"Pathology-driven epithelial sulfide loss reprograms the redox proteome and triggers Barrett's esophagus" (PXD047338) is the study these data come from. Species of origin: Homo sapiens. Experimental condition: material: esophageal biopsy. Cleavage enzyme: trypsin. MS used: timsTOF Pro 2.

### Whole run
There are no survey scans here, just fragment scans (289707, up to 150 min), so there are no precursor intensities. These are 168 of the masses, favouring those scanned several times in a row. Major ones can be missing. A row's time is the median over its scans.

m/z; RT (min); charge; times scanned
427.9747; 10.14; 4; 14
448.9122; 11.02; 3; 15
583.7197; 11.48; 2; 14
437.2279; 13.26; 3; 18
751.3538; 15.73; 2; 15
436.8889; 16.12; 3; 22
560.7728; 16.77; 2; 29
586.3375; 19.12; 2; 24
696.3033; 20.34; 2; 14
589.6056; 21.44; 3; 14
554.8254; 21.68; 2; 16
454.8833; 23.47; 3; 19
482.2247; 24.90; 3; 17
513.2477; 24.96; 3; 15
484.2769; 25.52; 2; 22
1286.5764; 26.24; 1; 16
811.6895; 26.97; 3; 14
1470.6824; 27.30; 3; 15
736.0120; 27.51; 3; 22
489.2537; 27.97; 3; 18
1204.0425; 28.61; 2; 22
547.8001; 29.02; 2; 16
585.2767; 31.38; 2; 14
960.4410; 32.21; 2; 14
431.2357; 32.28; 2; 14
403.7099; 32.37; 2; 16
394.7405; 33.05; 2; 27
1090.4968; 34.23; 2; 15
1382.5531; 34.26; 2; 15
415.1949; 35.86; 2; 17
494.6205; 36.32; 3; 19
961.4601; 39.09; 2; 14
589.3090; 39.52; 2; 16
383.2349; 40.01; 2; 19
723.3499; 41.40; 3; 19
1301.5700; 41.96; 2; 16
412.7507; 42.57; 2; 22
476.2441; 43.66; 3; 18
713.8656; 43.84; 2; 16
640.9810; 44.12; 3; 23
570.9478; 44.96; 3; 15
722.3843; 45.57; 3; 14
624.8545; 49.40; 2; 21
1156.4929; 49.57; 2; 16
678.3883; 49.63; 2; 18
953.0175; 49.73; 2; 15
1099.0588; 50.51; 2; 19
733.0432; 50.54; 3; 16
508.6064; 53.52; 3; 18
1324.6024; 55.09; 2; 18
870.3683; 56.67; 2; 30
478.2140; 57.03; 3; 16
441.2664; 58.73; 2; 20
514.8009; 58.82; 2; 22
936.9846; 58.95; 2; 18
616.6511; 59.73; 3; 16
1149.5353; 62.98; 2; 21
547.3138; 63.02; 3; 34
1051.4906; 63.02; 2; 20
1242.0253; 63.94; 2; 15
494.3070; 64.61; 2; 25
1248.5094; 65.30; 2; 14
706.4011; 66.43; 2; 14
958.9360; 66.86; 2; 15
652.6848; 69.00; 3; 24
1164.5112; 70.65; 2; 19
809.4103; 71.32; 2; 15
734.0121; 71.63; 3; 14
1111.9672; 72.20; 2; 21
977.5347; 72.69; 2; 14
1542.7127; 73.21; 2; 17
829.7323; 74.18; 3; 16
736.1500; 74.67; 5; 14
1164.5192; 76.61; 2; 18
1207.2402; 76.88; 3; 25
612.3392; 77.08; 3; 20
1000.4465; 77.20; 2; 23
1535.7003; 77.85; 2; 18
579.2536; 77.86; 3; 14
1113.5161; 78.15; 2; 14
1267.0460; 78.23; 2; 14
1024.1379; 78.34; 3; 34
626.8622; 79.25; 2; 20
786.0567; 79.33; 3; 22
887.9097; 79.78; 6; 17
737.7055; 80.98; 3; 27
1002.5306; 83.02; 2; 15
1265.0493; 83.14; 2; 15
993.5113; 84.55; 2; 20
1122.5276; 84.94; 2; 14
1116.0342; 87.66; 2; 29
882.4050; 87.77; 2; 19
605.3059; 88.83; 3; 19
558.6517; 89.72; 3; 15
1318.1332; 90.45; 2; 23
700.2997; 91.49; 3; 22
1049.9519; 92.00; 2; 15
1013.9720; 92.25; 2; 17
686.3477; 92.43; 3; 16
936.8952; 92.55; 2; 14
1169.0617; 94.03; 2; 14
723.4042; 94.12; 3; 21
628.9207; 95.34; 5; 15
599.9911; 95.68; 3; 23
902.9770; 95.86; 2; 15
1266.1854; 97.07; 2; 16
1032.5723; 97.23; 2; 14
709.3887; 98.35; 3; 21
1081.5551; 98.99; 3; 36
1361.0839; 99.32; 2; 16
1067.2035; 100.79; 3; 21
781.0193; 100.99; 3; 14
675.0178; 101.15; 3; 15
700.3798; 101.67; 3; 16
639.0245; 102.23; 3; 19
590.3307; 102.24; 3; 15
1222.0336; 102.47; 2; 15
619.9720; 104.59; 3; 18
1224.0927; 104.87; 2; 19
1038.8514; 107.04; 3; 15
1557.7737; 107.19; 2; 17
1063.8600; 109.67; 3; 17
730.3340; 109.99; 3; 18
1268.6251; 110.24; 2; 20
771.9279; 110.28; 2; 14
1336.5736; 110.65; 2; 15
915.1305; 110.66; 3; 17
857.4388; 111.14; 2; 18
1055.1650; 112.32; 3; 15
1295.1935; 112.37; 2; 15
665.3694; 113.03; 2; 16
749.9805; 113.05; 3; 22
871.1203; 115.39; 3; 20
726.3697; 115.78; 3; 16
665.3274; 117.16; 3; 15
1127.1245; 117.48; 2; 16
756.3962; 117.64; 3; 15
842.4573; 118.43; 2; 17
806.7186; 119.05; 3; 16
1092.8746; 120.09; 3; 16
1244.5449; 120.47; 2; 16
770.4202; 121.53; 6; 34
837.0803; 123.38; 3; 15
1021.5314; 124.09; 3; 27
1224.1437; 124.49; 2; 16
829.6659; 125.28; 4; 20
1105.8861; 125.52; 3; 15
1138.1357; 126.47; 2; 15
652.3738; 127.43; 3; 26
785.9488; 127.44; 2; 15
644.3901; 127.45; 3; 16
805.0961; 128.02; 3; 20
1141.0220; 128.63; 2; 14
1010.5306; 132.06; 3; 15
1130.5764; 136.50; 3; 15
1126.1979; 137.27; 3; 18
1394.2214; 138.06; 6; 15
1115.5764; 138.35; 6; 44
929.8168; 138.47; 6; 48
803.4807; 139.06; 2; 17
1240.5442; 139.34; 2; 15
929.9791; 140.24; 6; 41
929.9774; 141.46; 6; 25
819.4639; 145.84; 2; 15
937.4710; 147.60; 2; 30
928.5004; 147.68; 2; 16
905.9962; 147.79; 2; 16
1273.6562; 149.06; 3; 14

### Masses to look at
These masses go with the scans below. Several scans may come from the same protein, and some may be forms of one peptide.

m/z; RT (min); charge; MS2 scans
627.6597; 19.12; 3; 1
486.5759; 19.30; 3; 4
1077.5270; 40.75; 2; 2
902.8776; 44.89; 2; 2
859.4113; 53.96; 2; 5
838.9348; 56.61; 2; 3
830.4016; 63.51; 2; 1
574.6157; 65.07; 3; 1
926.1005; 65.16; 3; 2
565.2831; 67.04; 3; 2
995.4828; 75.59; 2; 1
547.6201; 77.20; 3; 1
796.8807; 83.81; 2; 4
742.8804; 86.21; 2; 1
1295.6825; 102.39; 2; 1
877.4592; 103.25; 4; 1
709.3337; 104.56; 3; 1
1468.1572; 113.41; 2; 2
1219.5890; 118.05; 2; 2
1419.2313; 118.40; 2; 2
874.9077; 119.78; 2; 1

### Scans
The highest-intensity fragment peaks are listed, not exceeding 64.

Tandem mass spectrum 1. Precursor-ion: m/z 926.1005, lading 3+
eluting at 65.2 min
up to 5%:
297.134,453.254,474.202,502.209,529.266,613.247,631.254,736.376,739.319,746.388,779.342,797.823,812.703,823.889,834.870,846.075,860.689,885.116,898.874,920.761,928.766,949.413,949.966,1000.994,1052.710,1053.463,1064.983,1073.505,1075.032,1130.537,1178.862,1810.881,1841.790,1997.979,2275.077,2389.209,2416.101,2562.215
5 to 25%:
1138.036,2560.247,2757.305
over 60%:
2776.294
Marked peaks:
y18 1810.881
y21 2+ 1073.505
y22 2275.077
y22 2+ 1138.036
y25 2560.247
b5 502.209
b6 631.254
y14-NH3 2+ 746.388
b6-H2O 613.247
Best hit: SEN[Deamidated]GLEFTSSGSANTETTKVTGSLETK [weak]

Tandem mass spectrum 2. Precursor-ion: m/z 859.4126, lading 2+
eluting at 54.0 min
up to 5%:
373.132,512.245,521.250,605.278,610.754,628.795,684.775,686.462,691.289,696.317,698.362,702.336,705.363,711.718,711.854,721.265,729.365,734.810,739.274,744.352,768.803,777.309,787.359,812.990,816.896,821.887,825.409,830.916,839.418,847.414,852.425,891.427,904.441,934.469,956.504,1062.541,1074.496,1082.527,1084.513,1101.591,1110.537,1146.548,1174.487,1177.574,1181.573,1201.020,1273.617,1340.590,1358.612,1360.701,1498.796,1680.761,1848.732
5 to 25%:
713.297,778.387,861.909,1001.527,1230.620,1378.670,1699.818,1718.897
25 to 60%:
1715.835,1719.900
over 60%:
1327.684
Marked peaks:
y5 521.250
y7 705.363
y10 934.469
y12 1062.541
y14 1230.620
y15 1327.684
b8 713.297
b4-H2O 373.132
Best hit: [Acetyl]-SSSSPPAGAASAAISASEK [strong]

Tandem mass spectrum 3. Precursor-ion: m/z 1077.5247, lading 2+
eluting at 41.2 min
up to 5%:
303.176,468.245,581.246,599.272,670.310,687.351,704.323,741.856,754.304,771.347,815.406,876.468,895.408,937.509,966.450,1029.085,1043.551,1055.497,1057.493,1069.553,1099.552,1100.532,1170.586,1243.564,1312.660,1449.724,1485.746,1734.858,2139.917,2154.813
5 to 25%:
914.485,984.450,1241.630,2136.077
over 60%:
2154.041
Marked peaks:
y2 303.176
y5 687.351
y6 815.406
y7 914.485
y9 1099.552
y10 1170.586
y11 1241.630
y12 1312.660
y17 2+ 876.468
b6 599.272
b7 670.310
b8 771.347
b11 984.450
b12 1055.497
y17-NH3 1734.858
b6-H2O 581.246
b10-H2O 895.408
b11-H2O 966.450
b16-H2O 1449.724
parent 2154.041
Best hit: EDSAPVATAAAAGQVQQQQQR [very strong]

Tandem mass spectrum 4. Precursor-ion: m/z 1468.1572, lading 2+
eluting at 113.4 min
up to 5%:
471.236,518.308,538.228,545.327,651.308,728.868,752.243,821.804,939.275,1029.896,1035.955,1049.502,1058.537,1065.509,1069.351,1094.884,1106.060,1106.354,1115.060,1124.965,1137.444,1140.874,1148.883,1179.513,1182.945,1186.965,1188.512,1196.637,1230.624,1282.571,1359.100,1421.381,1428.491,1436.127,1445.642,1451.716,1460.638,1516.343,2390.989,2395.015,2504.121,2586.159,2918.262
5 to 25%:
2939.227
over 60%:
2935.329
Marked peaks:
y4 538.228
y5 651.308
y20 2390.989
y21 2504.121
y23 2+ 1359.100
Best hit: AFVNLPTENELTFNAEEYSDISEM[Oxidation]R [weak]

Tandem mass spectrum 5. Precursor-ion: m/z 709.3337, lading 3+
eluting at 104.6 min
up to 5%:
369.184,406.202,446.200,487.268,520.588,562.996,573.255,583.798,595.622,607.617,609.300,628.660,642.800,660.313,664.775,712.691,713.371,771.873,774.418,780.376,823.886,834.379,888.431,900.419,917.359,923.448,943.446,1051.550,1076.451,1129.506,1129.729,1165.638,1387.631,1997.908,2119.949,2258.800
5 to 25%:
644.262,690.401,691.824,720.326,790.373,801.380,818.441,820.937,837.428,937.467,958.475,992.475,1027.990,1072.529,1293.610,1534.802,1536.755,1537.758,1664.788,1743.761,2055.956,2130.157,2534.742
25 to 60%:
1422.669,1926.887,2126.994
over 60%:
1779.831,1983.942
Marked peaks:
y7 937.467
y11 1422.669
y13 1664.788
y14 1779.831
y15 1926.887
y16 1983.942
y16 2+ 992.475
y17 2+ 1027.990
b10 1076.451
Best hit: AAGFDEIEQDLTQRFEEK [strong]

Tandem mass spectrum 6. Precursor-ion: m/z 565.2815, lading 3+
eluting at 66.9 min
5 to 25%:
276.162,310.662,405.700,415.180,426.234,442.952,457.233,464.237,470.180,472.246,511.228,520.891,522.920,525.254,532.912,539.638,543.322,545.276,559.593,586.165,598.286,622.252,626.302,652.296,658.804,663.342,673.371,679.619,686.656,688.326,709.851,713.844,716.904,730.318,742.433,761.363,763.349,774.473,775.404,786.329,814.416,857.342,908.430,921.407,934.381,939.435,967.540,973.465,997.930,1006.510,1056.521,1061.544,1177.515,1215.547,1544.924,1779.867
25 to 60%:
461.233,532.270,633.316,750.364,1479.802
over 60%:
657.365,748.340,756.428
Marked peaks:
y4 461.233
y5 532.270
y6 633.316
y7 748.340
y12 2+ 713.844
b5 543.322
b6 657.365
b7 756.428
b9 1061.544
b13 2+ 709.851
y7-H2O 730.318
Best hit: GPIKFNVW[Trp->Kynurenin]DTAGQEK [strong]

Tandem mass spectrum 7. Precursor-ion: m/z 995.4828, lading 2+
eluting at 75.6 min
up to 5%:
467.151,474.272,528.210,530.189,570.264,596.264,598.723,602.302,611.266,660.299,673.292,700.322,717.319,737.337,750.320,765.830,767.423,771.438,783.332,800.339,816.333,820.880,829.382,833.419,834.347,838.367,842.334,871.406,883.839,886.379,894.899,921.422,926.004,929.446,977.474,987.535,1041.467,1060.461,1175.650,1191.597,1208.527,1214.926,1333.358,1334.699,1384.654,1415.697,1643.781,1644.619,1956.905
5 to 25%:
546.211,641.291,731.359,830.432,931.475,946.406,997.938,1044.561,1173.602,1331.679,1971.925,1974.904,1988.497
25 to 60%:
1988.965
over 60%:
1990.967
Marked peaks:
y6 731.359
y7 830.432
y8 931.475
y9 1044.561
y10 1173.602
y12 1331.679
b5 546.211
b9 946.406
y17-H2O 2+ 929.446
b6-H2O 641.291
b8-NH3 800.339
b10-H2O 1041.467
Best hit: NTDNTLGTEITVEDQLAR [strong]

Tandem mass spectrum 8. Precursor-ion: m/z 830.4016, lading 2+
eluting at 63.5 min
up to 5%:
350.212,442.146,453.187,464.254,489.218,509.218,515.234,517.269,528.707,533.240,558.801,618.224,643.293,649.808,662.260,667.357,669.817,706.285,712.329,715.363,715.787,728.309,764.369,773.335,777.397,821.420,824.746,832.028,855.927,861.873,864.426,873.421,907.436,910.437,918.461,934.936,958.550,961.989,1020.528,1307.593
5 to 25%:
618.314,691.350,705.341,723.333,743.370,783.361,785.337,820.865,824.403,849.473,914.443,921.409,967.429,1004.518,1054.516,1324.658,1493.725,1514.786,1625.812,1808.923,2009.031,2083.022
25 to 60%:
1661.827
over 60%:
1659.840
Marked peaks:
y6 618.314
y7 705.341
y10 1004.518
y12 2+ 649.808
y13 2+ 723.333
b4 509.218
b6-CH4SO 691.350
Best hit: TLM[Oxidation]M[Oxidation]FVTVSGSPTEK [strong]

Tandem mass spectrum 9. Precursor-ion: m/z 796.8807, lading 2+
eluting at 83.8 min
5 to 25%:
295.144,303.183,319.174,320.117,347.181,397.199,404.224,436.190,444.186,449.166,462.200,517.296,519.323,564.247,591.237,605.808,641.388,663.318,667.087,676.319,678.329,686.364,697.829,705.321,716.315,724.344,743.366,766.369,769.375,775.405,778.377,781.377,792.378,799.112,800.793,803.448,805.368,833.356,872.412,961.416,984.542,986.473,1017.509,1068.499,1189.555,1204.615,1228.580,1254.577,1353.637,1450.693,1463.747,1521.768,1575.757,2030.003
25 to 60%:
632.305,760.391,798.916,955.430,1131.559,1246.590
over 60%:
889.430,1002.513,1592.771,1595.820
Against scan 5, the neutral mass is about 533.23 Da lighter. Moved by the same mass: that scan's y7 to 404.224 (y3 here), y11 to 889.430 (y7 here), y13 to 1131.559 (y9 here), y14 to 1246.590 (y10 here), y16 to 1450.693 (y12 here).
Marked peaks:
y2 303.183
y3 404.224
y6 760.391
y7 889.430
y8 1002.513
y9 1131.559
y10 1246.590
y12 1450.693
b5 462.200
b6 591.237
b8 833.356
b9 961.416
b11 1189.555
y6-NH3 743.366
y7-NH3 872.412
y10-H2O 1228.580
b5-H2O 444.186
a8 805.368
internal GFDE 449.166
Best hit: AAGFDEIEQDLTQR [very strong]

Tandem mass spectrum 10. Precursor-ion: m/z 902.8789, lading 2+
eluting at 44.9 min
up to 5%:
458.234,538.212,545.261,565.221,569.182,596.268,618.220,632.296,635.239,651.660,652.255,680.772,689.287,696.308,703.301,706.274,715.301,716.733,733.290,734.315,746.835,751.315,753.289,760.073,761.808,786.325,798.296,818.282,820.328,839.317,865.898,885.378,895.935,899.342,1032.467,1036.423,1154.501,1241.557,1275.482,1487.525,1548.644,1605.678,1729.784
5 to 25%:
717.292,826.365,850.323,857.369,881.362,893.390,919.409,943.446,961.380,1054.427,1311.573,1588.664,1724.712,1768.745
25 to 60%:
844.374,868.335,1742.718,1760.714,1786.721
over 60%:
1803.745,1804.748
Marked peaks: no ion series assigned
Best hit: unassigned

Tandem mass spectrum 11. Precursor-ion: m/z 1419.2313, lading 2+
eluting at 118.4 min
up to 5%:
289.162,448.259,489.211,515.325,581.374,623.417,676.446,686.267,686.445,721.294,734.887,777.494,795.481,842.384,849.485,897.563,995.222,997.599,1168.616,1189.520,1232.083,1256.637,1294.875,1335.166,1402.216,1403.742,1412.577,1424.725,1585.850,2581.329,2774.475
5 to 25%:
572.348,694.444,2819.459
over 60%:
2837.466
Marked peaks:
y2 289.162
y4 515.325
y5 572.348
b6 581.374
b7 694.444
b10 997.599
b7-H2O 676.446
b8-H2O 777.494
parent 2837.466
Best hit: AVSPLLLTTTNSSEGLSM[Oxidation]GNYIGLINR [weak]

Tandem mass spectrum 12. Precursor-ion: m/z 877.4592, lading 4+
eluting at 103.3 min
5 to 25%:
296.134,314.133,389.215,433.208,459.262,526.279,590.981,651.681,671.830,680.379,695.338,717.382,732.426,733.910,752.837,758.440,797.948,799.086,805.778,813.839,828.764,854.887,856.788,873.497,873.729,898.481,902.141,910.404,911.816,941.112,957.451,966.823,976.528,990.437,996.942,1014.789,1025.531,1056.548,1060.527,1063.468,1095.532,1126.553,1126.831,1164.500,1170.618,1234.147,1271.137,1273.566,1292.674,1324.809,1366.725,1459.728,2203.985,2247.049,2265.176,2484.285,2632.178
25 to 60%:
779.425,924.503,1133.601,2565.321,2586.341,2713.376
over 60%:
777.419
Marked peaks: no ion series assigned
Best hit: unknown

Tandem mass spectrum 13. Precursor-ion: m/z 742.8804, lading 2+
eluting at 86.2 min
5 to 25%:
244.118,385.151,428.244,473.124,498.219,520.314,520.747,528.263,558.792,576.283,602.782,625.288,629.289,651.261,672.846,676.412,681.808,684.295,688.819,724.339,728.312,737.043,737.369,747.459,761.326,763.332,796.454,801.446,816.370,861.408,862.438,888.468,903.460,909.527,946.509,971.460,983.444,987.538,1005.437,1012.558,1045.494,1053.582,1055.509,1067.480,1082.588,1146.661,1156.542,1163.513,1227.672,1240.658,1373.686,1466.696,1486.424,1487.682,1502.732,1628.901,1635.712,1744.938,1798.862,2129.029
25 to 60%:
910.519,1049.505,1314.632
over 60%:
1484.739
Marked peaks:
y7 801.446
y8 888.468
y9 987.538
y12 1314.632
b5 498.219
parent 1484.739
Best hit: LGPDDVSVDIDAIR [strong]

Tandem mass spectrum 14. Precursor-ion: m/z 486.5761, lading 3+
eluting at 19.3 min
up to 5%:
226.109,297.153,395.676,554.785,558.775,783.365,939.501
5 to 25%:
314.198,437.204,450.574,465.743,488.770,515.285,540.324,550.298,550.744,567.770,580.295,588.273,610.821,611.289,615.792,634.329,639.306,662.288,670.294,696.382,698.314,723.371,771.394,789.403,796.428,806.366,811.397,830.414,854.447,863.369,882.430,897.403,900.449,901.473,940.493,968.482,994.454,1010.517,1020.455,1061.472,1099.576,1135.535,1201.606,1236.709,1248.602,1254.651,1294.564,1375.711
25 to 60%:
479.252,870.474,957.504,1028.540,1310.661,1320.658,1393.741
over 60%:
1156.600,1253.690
Marked peaks:
y5 2+ 314.198
y8 870.474
y9 957.504
y9 2+ 479.252
y10 1028.540
y11 1099.576
y11 2+ 550.298
y12 1156.600
y14 1310.661
y7-NH3 796.428
y9-H2O 939.501
y10-H2O 1010.517
b14-NH3 1294.564
internal PGAA 297.153
Best hit: M[Oxidation]GPGAASGGERPNLK [very strong]

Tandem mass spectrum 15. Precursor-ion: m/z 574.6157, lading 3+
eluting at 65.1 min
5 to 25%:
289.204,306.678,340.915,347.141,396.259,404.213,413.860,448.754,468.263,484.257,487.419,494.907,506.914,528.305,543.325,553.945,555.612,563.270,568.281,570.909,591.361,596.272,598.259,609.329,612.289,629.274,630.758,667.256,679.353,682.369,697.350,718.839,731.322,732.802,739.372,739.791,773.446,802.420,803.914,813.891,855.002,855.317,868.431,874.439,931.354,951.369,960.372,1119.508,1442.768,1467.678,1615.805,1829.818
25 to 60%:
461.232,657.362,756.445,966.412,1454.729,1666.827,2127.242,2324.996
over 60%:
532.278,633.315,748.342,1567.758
Compared with scan 6, this peptide measures about 28.00 Da heavier. Shared peaks include that scan's b5, b6, b7, y4, y5, y6 and y7.
Marked peaks:
y3 404.213
y4 461.232
y5 532.278
y6 633.315
y7 748.342
y8 966.412
y13 1567.758
y14 3+ 555.612
b4 396.259
b5 543.325
b6 657.362
b7 756.445
y7-NH3 731.322
y12-H2O 2+ 718.839
Best hit: GPIKFNVW[Dioxidation]DTAGQEK [strong]

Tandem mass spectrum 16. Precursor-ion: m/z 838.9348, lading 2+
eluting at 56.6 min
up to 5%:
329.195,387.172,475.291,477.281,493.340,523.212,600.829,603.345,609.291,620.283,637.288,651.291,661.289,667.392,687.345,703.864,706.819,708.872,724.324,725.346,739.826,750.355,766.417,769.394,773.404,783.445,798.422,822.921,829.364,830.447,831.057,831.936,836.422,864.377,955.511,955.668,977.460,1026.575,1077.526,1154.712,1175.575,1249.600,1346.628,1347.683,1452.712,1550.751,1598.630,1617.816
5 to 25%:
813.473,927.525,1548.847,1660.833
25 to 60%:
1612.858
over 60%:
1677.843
Marked peaks:
y5 475.291
y6 603.345
y8 813.473
y9 927.525
y10 1026.575
y11 1154.712
y13 2+ 708.872
b5 651.291
b6 750.355
Best hit: M[Oxidation]LDM[Oxidation]KVNPIQGLASK [strong]

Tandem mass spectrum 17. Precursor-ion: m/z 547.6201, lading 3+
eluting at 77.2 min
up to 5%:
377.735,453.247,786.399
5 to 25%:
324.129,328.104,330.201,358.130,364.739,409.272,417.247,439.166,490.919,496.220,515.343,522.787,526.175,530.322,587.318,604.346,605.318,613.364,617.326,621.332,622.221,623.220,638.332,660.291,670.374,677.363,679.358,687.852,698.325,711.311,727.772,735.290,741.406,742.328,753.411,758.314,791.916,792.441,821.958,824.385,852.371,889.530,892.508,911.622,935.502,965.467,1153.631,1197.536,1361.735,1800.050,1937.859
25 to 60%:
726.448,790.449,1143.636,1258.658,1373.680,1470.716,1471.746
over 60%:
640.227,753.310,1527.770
Marked peaks:
y4 515.343
y9 2+ 522.787
y10 1143.636
y11 1258.658
y12 1373.680
y13 1470.716
y13 3+ 490.919
y14 1527.770
b12 1197.536
y11-NH3 2+ 621.332
Best hit: LGPDDVSVDIDAIRR [strong]
Likely co-fragmented peptide: DHADSNIVIM[Oxidation]LVGNK (3+), giving b3 324.129, y5 530.322, b6 640.227, b7 753.310, b8 852.371

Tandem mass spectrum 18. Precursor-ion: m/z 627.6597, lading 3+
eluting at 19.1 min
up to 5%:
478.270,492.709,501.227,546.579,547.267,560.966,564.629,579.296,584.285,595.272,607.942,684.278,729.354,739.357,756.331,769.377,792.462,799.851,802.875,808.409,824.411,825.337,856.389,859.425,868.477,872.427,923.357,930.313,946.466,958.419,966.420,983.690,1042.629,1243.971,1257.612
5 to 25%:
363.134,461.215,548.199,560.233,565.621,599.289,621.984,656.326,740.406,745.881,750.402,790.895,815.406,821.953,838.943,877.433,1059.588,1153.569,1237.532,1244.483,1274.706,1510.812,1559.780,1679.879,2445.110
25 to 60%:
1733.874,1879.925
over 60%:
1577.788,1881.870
Marked peaks:
y9 1059.588
y11 1274.706
y13 2+ 745.881
y14 1577.788
y15 2+ 838.943
y16 1733.874
b15 2+ 824.411
y14-H2O 1559.780
b15-H2O 2+ 815.406
b16-NH3 2+ 859.425
parent-NH3 3+ 621.984
Best hit: FGVSSESKPEEVKKDSK [strong]

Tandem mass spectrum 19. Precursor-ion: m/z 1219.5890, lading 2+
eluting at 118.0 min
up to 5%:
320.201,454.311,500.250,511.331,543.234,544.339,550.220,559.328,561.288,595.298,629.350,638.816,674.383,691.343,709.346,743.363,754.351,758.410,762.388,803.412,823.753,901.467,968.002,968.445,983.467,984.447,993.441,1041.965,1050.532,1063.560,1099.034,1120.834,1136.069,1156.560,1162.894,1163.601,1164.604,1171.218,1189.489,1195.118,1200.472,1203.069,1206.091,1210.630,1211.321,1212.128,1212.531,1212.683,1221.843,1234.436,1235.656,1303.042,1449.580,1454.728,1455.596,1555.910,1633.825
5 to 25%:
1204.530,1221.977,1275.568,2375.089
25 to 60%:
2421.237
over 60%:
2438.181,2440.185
Marked peaks:
y5 595.298
y6 709.346
y8 984.447
y10 1204.530
y11 1275.568
y19 2+ 1099.034
b5 454.311
b6 511.331
b7 674.383
b10 1050.532
b11 1163.601
b14 1454.728
y6-H2O 691.343
parent 2438.181
b11 13C 1164.604
Best hit: GALVLGYEGW[Trp->Kynurenin]LAGYQM[Oxidation]NFETAK [weak]

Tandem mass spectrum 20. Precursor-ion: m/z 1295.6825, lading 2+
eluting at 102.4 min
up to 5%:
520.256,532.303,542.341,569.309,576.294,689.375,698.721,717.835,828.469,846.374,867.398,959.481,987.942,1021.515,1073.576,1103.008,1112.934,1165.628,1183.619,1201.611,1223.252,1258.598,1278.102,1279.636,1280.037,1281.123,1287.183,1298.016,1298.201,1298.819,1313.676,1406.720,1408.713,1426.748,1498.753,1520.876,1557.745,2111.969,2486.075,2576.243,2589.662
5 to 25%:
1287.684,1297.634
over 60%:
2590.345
Marked peaks:
y5 576.294
y6 689.375
y12 1406.720
b5 542.341
b8 828.469
b13 1426.748
b13-H2O 1408.713
parent-NH3 2+ 1287.183
parent 2590.345
parent-NH3 2+ 13C 1287.684
Best hit: IITITGTQDQIQNAQYLLQN[Deamidated]SVK [very weak]; alternatively IITITGTQDQIQNAQYLLQ[Deamidated]NSVK [very weak]
Localization is not certain.

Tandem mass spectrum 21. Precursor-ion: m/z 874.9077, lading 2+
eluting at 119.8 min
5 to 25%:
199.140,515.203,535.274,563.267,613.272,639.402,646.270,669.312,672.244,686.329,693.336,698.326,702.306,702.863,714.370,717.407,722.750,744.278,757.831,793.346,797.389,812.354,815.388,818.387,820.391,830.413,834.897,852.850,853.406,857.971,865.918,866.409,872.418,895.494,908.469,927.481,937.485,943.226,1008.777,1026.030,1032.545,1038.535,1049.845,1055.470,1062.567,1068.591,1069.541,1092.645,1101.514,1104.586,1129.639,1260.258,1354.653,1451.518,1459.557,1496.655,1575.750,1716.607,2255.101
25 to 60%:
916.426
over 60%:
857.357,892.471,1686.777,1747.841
Marked peaks: no ion series assigned
Best hit: unknown

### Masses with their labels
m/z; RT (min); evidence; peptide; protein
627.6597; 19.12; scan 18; FGVSSESKPEEVKKDSK; NUP153
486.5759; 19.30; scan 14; M[Oxidation]GPGAASGGERPNLK; RAB1B (or a close relative)
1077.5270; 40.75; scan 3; EDSAPVATAAAAGQVQQQQQR; PPP1R14C
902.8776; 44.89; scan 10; unknown; -
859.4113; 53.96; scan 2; [Acetyl]-SSSSPPAGAASAAISASEK; PPP2R5A
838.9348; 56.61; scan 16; M[Oxidation]LDM[Oxidation]KVNPIQGLASK; COX4I1
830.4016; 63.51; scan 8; TLM[Oxidation]M[Oxidation]FVTVSGSPTEK; MESD
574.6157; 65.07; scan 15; GPIKFNVW[Dioxidation]DTAGQEK; RAN
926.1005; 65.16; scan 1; SEN[Deamidated]GLEFTSSGSANTETTKVTGSLETK (uncertain); VDAC1, if the peptide is right
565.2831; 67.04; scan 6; GPIKFNVW[Trp->Kynurenin]DTAGQEK; RAN
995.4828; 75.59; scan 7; NTDNTLGTEITVEDQLAR; VDAC1
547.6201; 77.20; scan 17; LGPDDVSVDIDAIRR; UBE3A
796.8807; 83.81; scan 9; AAGFDEIEQDLTQR; RIGI
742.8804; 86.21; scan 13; LGPDDVSVDIDAIR; UBE3A
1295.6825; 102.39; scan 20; IITITGTQDQIQNAQYLLQN[Deamidated]SVK (only a guess); HNRNPK, if the peptide is right
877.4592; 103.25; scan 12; unknown; -
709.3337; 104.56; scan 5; AAGFDEIEQDLTQRFEEK; RIGI
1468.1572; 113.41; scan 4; AFVNLPTENELTFNAEEYSDISEM[Oxidation]R (uncertain); NCKAP1, if the peptide is right
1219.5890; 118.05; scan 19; GALVLGYEGW[Trp->Kynurenin]LAGYQM[Oxidation]NFETAK (only a guess); VDAC1, if the peptide is right
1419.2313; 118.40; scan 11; AVSPLLLTTTNSSEGLSM[Oxidation]GNYIGLINR (uncertain); EIF2AK2, if the peptide is right
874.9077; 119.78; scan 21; unknown; -

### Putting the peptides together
- Scans 5 and 9: 2 peptides of Antiviral innate immune response receptor RIG-I (RIGI, O95786). These scans cover residues 576-593 of its 925 residues.
- Scans 13 and 17: 2 peptides of Ubiquitin-protein ligase E3A (UBE3A, Q05086). These scans cover residues 227-241 of its 875 residues.